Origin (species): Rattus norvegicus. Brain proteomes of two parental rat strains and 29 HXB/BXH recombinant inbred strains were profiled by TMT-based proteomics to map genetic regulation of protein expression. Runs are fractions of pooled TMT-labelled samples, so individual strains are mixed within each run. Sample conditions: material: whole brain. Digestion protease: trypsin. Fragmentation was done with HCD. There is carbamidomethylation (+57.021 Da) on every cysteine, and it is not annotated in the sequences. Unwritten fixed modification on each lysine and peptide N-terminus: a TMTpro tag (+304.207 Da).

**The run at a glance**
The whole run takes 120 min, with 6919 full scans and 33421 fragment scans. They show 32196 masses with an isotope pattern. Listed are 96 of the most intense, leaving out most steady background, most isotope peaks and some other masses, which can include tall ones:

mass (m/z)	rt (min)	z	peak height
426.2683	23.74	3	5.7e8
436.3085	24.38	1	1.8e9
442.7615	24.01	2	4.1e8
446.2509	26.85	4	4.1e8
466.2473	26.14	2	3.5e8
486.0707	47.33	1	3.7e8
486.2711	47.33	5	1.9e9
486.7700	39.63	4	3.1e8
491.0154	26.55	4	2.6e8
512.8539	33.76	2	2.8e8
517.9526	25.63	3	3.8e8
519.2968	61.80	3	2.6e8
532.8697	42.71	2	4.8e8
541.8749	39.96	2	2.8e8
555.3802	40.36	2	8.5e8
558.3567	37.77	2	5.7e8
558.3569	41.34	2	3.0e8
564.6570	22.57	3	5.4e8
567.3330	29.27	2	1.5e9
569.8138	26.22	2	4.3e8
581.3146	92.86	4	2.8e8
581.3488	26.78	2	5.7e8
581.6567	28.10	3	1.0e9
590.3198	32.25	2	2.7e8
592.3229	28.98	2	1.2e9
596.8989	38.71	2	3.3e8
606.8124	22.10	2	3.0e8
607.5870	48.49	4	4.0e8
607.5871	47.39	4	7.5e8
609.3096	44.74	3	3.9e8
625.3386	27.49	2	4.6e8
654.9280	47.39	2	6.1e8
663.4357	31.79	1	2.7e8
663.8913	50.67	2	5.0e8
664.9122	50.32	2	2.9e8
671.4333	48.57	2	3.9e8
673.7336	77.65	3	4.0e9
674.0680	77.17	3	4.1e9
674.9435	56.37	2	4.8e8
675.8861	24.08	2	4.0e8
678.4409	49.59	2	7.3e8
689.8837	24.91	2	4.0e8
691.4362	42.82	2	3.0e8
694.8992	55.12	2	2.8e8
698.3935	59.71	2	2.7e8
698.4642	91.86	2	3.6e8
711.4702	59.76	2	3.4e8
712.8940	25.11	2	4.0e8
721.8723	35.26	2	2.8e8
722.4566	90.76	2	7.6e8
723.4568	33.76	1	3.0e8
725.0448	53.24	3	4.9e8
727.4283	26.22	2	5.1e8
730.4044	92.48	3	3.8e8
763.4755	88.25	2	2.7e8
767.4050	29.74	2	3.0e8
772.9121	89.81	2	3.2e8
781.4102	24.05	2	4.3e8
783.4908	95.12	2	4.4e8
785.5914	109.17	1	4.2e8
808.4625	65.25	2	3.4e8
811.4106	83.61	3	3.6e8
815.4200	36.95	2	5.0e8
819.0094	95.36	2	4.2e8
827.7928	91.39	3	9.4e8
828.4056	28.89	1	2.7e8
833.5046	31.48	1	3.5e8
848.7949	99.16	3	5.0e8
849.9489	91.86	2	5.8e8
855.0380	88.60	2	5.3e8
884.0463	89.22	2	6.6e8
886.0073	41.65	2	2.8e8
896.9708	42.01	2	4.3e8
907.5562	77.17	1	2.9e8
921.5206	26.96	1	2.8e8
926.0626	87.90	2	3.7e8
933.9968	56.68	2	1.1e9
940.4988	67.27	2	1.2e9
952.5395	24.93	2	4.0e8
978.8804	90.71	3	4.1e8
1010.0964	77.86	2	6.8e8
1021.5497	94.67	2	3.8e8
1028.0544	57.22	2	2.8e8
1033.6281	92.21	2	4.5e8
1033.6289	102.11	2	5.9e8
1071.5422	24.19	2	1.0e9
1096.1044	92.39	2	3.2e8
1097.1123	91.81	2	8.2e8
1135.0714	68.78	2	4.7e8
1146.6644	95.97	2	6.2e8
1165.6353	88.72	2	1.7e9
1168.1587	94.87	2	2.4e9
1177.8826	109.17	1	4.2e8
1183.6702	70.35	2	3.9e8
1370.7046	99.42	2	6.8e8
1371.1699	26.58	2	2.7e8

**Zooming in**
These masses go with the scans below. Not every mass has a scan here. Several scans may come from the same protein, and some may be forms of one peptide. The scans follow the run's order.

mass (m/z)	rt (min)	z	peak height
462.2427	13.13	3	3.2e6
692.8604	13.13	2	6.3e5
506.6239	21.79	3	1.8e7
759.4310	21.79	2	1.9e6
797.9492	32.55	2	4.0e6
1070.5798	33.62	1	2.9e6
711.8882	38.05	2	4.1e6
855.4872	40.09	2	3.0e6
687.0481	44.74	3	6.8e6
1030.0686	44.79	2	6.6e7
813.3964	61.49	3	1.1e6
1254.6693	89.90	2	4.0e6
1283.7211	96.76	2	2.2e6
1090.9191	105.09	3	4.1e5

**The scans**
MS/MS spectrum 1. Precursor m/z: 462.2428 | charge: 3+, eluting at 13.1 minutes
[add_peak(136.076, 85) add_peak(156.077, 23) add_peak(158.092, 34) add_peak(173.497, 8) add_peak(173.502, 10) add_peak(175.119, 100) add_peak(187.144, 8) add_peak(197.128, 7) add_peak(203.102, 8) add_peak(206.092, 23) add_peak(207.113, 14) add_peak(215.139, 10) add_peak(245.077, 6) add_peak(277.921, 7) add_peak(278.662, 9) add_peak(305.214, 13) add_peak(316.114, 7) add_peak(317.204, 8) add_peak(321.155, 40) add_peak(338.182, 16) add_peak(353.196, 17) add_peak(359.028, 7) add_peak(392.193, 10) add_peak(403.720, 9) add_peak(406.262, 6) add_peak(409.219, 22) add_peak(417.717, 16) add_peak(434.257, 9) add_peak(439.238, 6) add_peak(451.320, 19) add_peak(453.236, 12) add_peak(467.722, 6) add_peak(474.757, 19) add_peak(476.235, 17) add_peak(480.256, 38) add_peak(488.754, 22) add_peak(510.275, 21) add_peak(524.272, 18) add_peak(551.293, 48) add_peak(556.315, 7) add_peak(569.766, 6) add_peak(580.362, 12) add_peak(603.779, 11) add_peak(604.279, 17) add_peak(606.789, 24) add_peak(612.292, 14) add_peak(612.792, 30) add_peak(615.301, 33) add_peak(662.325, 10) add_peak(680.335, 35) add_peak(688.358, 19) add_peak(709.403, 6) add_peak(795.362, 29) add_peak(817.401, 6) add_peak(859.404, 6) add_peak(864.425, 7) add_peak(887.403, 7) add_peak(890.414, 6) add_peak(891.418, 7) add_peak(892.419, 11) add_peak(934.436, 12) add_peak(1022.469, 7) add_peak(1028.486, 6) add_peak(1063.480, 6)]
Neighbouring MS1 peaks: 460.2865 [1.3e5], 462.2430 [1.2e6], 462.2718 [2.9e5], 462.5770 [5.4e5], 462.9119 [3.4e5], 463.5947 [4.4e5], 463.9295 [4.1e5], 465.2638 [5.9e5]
Putative IDs:
- ERDEAAAYR, confident, 99%
Ions assigned: y1 = 175.12, imm. Y = 136.08, y5 = 551.29, y2-NH3 = 321.16, y4 = 480.26, y6 = 680.34, y1-NH3 = 158.09, y7 = 795.36, b6²⁺ = 488.75, y3 = 409.22, b3-NH3 = 688.36, b7²⁺ = 524.27, b3²⁺ = 353.20, y8²⁺ = 476.24, y2 = 338.18, b4²⁺ = 417.72, cleaved tag = 305.21, b5²⁺ = 453.24, y8-NH3 = 934.44, y6-H2O = 662.33, y3-NH3 = 392.19, b1 = 434.26, internal-DEA = 316.11, internal-DE = 245.08, b4-NH3 = 817.40, y8-NH3²⁺ = 467.72, a1 = 406.26

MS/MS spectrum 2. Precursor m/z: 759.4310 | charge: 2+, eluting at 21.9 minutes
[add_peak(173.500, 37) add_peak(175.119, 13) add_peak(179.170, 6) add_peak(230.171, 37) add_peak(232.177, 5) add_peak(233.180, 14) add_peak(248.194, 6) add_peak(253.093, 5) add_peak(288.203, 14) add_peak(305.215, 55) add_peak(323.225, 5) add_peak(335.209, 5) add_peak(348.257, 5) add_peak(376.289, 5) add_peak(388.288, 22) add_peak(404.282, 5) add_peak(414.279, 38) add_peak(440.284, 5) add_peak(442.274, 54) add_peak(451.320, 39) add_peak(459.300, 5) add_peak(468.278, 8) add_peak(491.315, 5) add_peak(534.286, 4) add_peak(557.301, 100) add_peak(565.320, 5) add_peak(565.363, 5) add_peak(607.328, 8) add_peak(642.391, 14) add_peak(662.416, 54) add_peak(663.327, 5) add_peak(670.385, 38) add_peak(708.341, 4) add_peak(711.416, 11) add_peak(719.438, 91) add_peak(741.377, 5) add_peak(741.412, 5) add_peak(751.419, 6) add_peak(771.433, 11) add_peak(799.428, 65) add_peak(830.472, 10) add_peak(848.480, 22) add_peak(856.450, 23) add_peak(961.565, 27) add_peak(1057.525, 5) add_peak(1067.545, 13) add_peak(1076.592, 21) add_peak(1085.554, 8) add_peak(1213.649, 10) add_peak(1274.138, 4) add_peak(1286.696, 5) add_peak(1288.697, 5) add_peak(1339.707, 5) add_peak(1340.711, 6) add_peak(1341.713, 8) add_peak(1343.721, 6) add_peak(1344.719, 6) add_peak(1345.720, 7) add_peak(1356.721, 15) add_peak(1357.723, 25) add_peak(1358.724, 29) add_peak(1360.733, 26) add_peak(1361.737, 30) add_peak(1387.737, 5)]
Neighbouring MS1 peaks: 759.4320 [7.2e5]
Putative IDs:
- HDLEGPNK, confident, 99%
Ions assigned: b2 = 557.30, y4 = 719.44, b4 = 799.43, cleaved tag = 305.22, y3 = 662.42, b1 = 442.27, y1 = 451.32, a1 = 414.28, b3 = 670.39, y6 = 961.57, b5 = 856.45, y5 = 848.48, y7 = 1076.59, a3 = 642.39, b7 = 1067.55, a4 = 771.43, y5-H2O = 830.47, y2 = 565.36

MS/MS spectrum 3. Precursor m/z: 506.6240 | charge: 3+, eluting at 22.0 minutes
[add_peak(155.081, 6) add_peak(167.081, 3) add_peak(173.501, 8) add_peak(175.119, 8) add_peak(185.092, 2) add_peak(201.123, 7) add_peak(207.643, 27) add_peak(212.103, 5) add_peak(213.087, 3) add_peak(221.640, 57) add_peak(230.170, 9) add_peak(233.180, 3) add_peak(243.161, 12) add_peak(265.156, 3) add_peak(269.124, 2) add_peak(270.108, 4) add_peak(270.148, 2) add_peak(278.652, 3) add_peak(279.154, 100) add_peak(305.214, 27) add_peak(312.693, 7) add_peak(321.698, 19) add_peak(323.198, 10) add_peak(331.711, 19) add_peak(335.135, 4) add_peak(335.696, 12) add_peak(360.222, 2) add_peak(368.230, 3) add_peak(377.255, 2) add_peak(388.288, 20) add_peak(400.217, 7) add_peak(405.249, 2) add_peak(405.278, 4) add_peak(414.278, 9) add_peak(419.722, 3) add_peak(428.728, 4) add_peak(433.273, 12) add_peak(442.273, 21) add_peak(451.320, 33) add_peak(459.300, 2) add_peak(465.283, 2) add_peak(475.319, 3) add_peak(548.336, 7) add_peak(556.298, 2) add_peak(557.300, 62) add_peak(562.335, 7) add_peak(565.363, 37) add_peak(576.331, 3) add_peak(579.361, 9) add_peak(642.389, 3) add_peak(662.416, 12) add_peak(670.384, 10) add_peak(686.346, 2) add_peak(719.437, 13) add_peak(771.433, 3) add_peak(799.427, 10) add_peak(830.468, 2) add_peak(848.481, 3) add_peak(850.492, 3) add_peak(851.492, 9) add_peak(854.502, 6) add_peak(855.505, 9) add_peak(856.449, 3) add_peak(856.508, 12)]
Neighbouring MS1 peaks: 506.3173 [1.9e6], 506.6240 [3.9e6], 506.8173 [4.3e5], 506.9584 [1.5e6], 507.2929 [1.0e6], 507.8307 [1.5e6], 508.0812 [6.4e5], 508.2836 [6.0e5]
Same neutral mass as scan 2, at another charge and at about the same time. Recurring here: that scan's b3, b4, b5, y1, y2, y3, y4 and y5.
Putative IDs:
- HDLEGPNK, confident, 99%
Ions assigned: b2²⁺ = 279.15, b2 = 557.30, b1²⁺ = 221.64, y2 = 565.36, y1 = 451.32, cleaved tag = 305.21, b1 = 442.27, y3²⁺ = 331.71, y4 = 719.44, y3 = 662.42, b3²⁺ = 335.70, b4 = 799.43, b3 = 670.38, y3-NH3²⁺ = 323.20, a1 = 414.28, y2-NH3 = 548.34, b4²⁺ = 400.22, internal-GP = 155.08, internal-PN = 212.10, b5²⁺ = 428.73, b5 = 856.45, b5-H2O²⁺ = 419.72, a4 = 771.43, a3 = 642.39, y5 = 848.48, internal-GPN = 269.12, y4²⁺ = 360.22, y5-H2O = 830.47, b2-H2O²⁺ = 270.15

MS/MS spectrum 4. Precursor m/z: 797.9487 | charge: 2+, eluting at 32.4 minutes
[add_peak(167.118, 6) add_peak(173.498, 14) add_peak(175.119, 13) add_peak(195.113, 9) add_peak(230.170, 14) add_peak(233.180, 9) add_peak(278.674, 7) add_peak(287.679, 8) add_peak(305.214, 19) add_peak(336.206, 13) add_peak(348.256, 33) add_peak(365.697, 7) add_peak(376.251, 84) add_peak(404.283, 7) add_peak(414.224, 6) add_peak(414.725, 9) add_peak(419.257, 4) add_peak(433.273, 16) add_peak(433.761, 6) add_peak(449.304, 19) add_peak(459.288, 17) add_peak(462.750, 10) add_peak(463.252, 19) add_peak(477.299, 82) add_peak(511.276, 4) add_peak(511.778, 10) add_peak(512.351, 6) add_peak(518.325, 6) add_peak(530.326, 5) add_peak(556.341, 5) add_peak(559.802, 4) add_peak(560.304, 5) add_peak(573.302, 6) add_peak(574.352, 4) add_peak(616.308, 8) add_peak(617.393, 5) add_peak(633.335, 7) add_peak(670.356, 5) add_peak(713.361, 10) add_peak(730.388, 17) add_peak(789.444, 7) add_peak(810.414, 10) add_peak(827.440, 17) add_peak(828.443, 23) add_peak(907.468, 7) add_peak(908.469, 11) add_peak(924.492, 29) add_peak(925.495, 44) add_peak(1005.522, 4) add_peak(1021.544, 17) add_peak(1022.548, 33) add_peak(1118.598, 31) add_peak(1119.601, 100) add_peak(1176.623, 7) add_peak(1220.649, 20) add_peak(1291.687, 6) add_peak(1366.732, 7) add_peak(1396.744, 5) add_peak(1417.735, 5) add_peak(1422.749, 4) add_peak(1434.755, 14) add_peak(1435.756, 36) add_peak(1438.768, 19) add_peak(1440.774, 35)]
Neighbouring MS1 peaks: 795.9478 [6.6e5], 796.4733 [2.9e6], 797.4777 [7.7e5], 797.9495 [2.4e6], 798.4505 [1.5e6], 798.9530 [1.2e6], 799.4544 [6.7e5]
Putative IDs:
- ATPPPPPPPTYR, confident, 99%
Ions assigned: b1 = 376.25, b2 = 477.30, a1 = 348.26, y10 = 1118.60, y8 = 924.49, a2 = 449.30, cleaved tag = 305.21, b2-H2O = 459.29, y7 = 827.44, y6 = 730.39, y9 = 1021.54, y1 = 175.12, y6-NH3 = 713.36, y8²⁺ = 462.75, y7-NH3 = 810.41, internal-PP = 195.11, y5-NH3 = 616.31, y5 = 633.34, y8-NH3 = 907.47, y6²⁺ = 365.70, y7²⁺ = 414.22, internal-PP-CO = 167.12, b3-H2O = 556.34, y10²⁺+i = 560.30, b3 = 574.35, y10²⁺ = 559.80, y9²⁺ = 511.28

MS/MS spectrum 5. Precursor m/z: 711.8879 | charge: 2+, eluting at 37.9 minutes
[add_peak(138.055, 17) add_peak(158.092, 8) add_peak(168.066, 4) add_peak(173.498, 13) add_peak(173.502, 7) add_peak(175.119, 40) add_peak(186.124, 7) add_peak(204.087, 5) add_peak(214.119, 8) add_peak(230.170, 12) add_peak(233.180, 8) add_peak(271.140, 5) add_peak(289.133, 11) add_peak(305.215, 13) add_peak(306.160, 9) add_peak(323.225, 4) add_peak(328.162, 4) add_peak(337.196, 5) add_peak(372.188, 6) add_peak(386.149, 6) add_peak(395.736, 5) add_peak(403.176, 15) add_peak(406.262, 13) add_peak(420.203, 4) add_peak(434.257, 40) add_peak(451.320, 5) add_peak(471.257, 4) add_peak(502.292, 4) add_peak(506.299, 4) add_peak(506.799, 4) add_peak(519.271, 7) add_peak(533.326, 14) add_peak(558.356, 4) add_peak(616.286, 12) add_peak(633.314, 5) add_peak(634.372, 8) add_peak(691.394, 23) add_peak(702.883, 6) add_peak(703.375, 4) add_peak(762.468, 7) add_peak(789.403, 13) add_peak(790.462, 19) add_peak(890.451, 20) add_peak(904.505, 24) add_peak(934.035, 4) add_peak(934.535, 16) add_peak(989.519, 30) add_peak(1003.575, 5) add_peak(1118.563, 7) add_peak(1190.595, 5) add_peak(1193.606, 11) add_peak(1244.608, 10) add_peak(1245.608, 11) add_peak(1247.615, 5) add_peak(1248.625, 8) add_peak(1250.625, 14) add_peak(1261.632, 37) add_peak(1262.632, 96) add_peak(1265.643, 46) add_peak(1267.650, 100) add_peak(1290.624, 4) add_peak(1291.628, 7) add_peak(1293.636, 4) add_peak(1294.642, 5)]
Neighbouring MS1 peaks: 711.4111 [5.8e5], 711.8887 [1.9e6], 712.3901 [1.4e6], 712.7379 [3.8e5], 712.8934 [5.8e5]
Putative IDs:
- EVTGVNVNMR, confident, 99%
Ions assigned: y1 = 175.12, b1 = 434.26, y9 = 989.52, b6 = 904.51, b4 = 691.39, y8 = 890.45, b5 = 790.46, y3-NH3 = 403.18, b2 = 533.33, y7 = 789.40, cleaved tag = 305.22, a1 = 406.26, y5-NH3 = 616.29, y2-NH3 = 289.13, y2 = 306.16, y1-NH3 = 158.09, b3 = 634.37, a5 = 762.47, y4 = 519.27, precursor-H2O²⁺ = 702.88, internal-TGVN = 372.19, internal-GVN = 271.14, y5 = 633.31, b7 = 1003.58, y3 = 420.20, internal-NVN = 328.16, precursor-NH3²⁺ = 703.38

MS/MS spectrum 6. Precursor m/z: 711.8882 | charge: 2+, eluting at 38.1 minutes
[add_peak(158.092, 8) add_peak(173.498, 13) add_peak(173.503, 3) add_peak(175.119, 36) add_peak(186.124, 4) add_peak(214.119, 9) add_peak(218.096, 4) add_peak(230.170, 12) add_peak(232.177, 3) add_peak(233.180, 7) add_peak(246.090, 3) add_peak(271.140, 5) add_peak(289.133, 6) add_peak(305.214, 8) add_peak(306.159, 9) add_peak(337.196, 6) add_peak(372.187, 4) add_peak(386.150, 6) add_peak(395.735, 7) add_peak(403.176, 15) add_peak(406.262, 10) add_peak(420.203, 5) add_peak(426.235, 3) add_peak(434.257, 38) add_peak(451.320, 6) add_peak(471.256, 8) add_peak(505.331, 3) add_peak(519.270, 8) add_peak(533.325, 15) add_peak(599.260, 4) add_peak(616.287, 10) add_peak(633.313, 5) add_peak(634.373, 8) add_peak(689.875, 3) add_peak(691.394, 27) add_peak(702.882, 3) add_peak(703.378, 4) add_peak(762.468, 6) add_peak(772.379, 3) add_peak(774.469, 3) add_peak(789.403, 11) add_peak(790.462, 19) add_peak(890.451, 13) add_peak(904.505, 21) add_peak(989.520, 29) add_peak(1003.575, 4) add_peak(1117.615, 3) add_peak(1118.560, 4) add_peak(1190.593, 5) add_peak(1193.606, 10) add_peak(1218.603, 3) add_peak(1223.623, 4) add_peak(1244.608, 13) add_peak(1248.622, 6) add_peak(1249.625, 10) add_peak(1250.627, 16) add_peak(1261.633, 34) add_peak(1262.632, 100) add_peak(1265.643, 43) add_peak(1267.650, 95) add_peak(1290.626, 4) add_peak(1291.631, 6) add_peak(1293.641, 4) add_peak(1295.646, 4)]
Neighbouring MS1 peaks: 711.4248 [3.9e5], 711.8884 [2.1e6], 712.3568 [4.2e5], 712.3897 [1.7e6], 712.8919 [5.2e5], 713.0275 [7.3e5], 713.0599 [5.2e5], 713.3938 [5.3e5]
Same precursor as scan 5 and at about the same time. The peaks in common include that scan's y1, y2, y3, y4, y5, y7, y8 and y9.
Putative IDs:
- EVTGVNVNMR, confident, 99%
Ions assigned: b1 = 434.26, y1 = 175.12, y9 = 989.52, b4 = 691.39, b6 = 904.51, b5 = 790.46, y3-NH3 = 403.18, b2 = 533.33, y8 = 890.45, y7 = 789.40, a1 = 406.26, y5-NH3 = 616.29, y2 = 306.16, b3 = 634.37, cleaved tag = 305.21, y4 = 519.27, y1-NH3 = 158.09, a5 = 762.47, y2-NH3 = 289.13, y5 = 633.31, y3 = 420.20, internal-GVN = 271.14, precursor-NH3²⁺ = 703.38, internal-TGVN = 372.19, b7 = 1003.58, b8 = 1117.62, precursor-H2O²⁺ = 702.88, a2 = 505.33, y7-NH3 = 772.38

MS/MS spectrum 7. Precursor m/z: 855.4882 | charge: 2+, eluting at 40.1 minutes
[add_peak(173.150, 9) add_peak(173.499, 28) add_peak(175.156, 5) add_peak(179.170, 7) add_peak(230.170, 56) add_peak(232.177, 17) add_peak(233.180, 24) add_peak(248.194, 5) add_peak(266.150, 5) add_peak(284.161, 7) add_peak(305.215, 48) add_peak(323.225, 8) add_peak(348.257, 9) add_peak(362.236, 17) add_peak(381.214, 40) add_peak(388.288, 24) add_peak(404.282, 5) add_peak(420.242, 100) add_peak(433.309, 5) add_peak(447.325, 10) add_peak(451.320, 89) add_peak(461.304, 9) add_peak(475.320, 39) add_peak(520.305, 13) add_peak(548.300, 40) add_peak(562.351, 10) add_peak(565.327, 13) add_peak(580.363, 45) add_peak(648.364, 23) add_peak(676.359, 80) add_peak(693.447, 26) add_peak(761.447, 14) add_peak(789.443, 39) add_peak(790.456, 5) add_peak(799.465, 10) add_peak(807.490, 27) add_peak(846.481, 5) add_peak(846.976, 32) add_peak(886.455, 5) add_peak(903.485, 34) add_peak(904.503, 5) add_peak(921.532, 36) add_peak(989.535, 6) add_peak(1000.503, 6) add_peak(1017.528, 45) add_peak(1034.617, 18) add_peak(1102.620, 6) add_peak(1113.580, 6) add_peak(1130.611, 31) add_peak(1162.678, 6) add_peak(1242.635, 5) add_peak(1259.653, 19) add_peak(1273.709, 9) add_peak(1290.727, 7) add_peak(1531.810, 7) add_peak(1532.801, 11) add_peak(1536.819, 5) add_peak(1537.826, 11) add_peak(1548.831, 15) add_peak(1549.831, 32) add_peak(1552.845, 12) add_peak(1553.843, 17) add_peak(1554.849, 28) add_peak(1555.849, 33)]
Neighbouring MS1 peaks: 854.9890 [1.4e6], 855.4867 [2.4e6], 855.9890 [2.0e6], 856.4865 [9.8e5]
Putative IDs:
- DQQLNNLEK, confident, 99%
Ions assigned: b1 = 420.24, y1 = 451.32, b3 = 676.36, cleaved tag = 305.22, y2 = 580.36, b6 = 1017.53, b2 = 548.30, b4 = 789.44, y5 = 921.53, b5 = 903.49, precursor-NH3²⁺ = 846.98, b7 = 1130.61, y4 = 807.49, y3 = 693.45, a3 = 648.36, b8 = 1259.65, y6 = 1034.62, a4 = 761.45, a2 = 520.31, y2-H2O = 562.35, y8-NH3 = 1273.71, y8 = 1290.73, a7 = 1102.62, a6 = 989.54, b7-NH3 = 1113.58, b6-NH3 = 1000.50, y7 = 1162.68, precursor-H2O²⁺ = 846.48, y4-NH3 = 790.46, y1-H2O = 433.31, b8-NH3 = 1242.64, y5-NH3 = 904.50, b5-NH3 = 886.46

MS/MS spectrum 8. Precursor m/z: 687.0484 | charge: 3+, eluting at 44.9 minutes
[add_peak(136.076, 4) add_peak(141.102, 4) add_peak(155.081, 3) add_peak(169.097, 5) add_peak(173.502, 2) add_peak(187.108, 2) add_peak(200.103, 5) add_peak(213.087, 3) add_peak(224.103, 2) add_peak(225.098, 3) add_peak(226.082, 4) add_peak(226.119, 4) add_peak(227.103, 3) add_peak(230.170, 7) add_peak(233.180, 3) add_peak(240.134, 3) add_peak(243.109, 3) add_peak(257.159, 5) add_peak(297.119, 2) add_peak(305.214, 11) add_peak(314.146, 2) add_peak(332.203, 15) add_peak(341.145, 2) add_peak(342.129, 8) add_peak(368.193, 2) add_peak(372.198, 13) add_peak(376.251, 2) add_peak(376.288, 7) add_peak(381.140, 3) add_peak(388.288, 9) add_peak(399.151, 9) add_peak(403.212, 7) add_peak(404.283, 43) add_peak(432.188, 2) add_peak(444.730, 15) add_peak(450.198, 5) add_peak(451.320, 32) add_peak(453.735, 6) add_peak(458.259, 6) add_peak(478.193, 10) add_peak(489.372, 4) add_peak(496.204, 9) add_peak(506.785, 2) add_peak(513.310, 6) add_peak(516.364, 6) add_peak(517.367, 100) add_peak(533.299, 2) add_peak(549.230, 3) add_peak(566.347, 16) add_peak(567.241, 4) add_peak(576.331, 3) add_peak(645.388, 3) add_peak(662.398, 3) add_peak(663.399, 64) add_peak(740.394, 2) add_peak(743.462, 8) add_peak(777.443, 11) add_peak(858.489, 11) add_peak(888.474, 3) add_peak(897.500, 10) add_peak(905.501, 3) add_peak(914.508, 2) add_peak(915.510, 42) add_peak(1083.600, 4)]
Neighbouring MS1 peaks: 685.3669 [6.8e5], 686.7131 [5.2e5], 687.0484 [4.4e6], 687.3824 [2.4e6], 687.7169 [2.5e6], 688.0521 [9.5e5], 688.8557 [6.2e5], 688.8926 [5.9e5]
Putative IDs:
- VIPEDGPAAQNPDK, confident, 99%
Ions assigned: b2 = 517.37, y3 = 663.40, b1 = 404.28, b6 = 915.51, y1 = 451.32, y2 = 566.35, y3²⁺ = 332.20, cleaved tag = 305.21, y4 = 777.44, b5 = 858.49, b6-H2O = 897.50, internal-PEDGP = 496.20, internal-PEDG = 399.15, internal-PED = 342.13, b4 = 743.46, a1 = 376.29, internal-PA = 169.10, internal-AQ = 200.10, internal-PA-CO = 141.10, internal-PEDGPA = 567.24, a2 = 489.37, b8 = 1083.60, internal-GPA = 226.12, internal-GP = 155.08, internal-QN = 243.11, internal-PE = 227.10, internal-PAA = 240.13, y5-NH3 = 888.47, internal-PD = 213.09, y3-H2O = 645.39, y5 = 905.50, internal-PAAQ = 368.19, internal-AQN = 314.15, internal-DGPA = 341.15

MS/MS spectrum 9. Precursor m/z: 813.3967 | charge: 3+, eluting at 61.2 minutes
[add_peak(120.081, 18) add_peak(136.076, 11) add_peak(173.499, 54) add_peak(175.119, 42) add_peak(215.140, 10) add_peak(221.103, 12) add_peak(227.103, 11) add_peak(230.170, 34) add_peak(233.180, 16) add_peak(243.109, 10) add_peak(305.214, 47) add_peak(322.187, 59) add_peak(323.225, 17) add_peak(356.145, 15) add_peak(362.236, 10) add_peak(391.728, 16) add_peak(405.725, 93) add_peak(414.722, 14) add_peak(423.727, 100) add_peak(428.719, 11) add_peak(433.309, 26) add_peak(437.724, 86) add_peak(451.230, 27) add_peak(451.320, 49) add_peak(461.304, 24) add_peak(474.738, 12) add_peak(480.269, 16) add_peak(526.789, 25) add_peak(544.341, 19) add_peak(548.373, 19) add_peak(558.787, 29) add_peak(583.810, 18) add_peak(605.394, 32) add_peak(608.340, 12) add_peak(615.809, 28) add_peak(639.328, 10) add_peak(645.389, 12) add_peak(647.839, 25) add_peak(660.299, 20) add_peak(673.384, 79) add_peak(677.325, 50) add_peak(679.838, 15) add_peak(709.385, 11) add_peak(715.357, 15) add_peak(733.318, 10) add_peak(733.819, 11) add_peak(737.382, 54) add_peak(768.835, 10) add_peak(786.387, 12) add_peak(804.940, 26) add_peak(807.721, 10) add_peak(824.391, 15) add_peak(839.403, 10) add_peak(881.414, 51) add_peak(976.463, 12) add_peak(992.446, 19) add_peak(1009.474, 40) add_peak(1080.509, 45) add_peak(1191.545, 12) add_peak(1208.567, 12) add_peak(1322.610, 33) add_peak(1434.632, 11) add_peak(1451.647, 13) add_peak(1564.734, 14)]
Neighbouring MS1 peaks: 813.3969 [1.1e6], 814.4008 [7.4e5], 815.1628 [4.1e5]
Putative IDs:
- GVM[Oxidation]EHLENQAQGFPEEFR, confident, 99%
Ions assigned: b5²⁺ = 437.72, b4-CH4SO = 673.38, y2 = 322.19, b4 = 737.38, y7 = 881.41, y5 = 677.33, cleaved tag = 305.21, y9 = 1080.51, y1 = 175.12, y8 = 1009.47, y11 = 1322.61, b7²⁺ = 558.79, b8²⁺ = 615.81, y3 = 451.23, a2 = 433.31, b2 = 461.30, y5-NH3 = 660.30, y8-NH3 = 992.45, b3-CH4SO = 544.34, imm. F = 120.08, b9²⁺ = 679.84, b10²⁺ = 715.36, y6 = 824.39, internal-PEE = 356.15, y13 = 1564.73, y12 = 1451.65, y10-NH3 = 1191.55, y10 = 1208.57, b3 = 608.34, internal-PE = 227.10, b5-H2O²⁺ = 428.72, y12-NH3 = 1434.63, a4 = 709.39, internal-NQ = 243.11, b1 = 362.24, precursor-NH3³⁺ = 807.72

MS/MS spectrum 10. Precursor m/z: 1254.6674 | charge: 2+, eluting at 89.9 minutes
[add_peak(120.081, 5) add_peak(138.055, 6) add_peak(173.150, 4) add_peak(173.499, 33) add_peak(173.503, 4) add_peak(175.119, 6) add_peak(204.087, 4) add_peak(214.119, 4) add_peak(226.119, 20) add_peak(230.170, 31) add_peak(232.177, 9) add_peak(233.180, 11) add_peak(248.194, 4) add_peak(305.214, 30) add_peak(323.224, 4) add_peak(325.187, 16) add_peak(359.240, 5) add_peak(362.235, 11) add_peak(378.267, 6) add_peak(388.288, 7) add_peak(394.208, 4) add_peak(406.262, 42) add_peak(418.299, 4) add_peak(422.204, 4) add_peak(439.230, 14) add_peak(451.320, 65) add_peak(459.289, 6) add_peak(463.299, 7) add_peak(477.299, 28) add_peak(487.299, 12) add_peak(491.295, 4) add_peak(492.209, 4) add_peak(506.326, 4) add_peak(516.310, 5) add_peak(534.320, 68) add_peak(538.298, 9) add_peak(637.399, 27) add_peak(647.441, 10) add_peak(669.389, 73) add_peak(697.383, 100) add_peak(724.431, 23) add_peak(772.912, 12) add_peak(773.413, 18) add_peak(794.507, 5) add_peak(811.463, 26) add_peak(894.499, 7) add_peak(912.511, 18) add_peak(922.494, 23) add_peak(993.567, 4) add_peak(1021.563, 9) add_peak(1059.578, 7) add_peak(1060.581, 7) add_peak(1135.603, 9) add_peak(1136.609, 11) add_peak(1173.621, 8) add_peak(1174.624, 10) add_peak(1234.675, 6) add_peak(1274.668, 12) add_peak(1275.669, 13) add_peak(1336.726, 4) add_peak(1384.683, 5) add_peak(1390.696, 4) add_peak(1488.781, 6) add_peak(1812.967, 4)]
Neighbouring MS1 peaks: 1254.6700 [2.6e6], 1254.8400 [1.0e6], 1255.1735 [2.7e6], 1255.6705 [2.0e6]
Putative IDs:
- TAGYPQVNVTNFTSSWK, confident, 99%
Ions assigned: b4 = 697.38, a4 = 669.39, b3 = 534.32, y1 = 451.32, b1 = 406.26, cleaved tag = 305.21, b2 = 477.30, y2 = 637.40, y4 = 811.46, b6 = 922.49, y3 = 724.43, internal-PQ = 226.12, y5 = 912.51, internal-PQV = 325.19, internal-PQVN = 439.23, y8+i = 1275.67, y8 = 1274.67, b8+i = 1136.61, y7+i = 1174.62, internal-PQVNV = 538.30, b7 = 1021.56, b8 = 1135.60, y7 = 1173.62, y6+i = 1060.58, y5-H2O = 894.50, y6 = 1059.58, a1 = 378.27, b9 = 1234.68, b2-H2O = 459.29, b3-H2O = 516.31, imm. F = 120.08, internal-VN = 214.12, a7 = 993.57, a3 = 506.33

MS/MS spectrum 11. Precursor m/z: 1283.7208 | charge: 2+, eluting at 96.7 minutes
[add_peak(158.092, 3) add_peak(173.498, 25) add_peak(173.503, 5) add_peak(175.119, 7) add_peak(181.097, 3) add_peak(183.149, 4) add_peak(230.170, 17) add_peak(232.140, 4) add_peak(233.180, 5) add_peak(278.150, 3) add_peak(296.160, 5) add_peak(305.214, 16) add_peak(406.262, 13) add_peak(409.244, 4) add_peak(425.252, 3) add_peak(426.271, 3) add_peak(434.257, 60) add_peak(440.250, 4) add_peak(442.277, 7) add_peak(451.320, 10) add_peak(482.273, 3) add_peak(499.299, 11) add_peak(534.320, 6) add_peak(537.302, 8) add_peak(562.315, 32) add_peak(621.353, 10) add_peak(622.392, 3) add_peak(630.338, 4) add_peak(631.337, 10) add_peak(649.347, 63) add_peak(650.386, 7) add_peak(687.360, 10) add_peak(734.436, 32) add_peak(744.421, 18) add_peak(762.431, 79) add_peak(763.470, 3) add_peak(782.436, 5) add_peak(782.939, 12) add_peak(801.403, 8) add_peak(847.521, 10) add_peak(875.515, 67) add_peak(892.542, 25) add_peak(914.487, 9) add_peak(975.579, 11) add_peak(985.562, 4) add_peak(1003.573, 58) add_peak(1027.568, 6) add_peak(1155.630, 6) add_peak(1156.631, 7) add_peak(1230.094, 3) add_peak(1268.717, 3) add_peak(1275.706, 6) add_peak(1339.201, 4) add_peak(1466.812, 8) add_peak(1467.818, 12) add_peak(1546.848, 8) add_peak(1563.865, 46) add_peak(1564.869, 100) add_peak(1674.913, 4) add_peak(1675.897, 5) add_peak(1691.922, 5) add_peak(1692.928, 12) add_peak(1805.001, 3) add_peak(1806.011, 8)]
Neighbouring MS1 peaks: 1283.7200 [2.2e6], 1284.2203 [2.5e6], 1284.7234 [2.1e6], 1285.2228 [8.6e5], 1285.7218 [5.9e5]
Putative IDs:
- EQSLLQPPTLQLLNGMGPLGR, confident, 99%
Ions assigned: b4 = 762.43, b5 = 875.52, b3 = 649.35, b1 = 434.26, b6 = 1003.57, y15 = 1563.87, b2 = 562.32, a4 = 734.44, b4-H2O = 744.42, cleaved tag = 305.21, a1 = 406.26, y14+i = 1467.82, a6 = 975.58, y5 = 499.30, a3 = 621.35, y7 = 687.36, b3-H2O = 631.34, a5 = 847.52, y9 = 914.49, internal-PPTLQ = 537.30, y14 = 1466.81, y8 = 801.40, y15-NH3 = 1546.85, y1 = 175.12, y11+i = 1156.63, internal-PPTLQL = 650.39, y4 = 442.28, y10 = 1027.57, y11 = 1155.63, a2 = 534.32, internal-PPT = 296.16, y16 = 1691.92, y15²⁺ = 782.44, y2 = 232.14, internal-PPTL = 409.24, internal-PTLQ = 440.25, b6-H2O = 985.56, y6 = 630.34, y4-NH3 = 425.25, y1-NH3 = 158.09, internal-PPT-H2O = 278.15, y5-NH3 = 482.27, y17 = 1805.00, y12 = 1268.72

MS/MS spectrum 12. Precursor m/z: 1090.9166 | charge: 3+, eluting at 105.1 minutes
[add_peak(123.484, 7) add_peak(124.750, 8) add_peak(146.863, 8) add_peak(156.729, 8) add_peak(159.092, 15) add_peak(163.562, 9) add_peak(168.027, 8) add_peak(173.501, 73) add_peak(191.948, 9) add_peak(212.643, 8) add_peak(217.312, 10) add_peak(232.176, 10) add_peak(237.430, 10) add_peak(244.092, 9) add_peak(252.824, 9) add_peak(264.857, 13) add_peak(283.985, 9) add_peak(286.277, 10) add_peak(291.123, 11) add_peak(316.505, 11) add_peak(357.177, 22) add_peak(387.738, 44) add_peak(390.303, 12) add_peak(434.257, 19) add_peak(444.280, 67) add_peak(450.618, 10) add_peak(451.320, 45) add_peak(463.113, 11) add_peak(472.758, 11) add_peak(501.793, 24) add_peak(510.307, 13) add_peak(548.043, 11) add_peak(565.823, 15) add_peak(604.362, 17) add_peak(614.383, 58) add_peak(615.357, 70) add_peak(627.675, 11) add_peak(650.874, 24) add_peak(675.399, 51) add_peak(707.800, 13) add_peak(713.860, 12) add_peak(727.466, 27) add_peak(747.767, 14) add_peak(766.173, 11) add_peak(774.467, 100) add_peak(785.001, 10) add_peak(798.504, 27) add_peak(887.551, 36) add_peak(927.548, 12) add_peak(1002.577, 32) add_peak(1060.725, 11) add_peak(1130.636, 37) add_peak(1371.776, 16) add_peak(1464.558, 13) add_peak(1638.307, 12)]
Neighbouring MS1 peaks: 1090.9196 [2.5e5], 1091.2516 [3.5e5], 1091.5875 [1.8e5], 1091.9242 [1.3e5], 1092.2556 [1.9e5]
Putative IDs:
- ELGAVIDQVAAALWDQGSTNEALYK, confident, 99%
Ions assigned: b5 = 774.47, y2 = 614.38, b4 = 675.40, y1 = 451.32, b8 = 1130.64, b6 = 887.55, b7 = 1002.58, y4 = 798.50, y3 = 727.47, internal-IDQ = 357.18, b1 = 434.26, b3 = 604.36, b11 = 1371.78, imm. W = 159.09, y5 = 927.55, internal-DQ = 244.09

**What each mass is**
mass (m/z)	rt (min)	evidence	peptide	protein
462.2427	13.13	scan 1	ERDEAAAYR	Apba1
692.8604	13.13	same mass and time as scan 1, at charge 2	ERDEAAAYR	Apba1
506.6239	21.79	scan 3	HDLEGPNK	Spectrin beta chain (A6HCB4)
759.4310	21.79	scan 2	HDLEGPNK	Spectrin beta chain (A6HCB4)
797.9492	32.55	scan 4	ATPPPPPPPTYR	Sgip1
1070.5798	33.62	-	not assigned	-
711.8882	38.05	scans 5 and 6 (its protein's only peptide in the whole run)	EVTGVNVNMR	Adcy5 (or a close relative) (rests on one peptide)
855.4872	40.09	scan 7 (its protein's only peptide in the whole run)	DQQLNNLEK	Kcnj16 (rests on one peptide)
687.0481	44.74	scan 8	VIPEDGPAAQNPDK	Ogdh
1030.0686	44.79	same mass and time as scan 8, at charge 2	VIPEDGPAAQNPDK	Ogdh
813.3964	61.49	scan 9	GVM[Oxidation]EHLENQAQGFPEEFR	Spectrin beta chain (A6HCB4)
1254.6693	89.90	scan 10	TAGYPQVNVTNFTSSWK	Spectrin beta chain (A6HCB4)
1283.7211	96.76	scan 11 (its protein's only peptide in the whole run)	EQSLLQPPTLQLLNGMGPLGR	Sik3 (rests on one peptide)
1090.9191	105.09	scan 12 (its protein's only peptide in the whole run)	ELGAVIDQVAAALWDQGSTNEALYK	Atl1 (rests on one peptide)

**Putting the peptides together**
- Scans 2, 3, 9 and 10: 3 peptides of Spectrin beta chain (LOC314251, A6HCB4). These scans cover residues 187-203, 797-814 and 2208-2215 of its 2347 residues.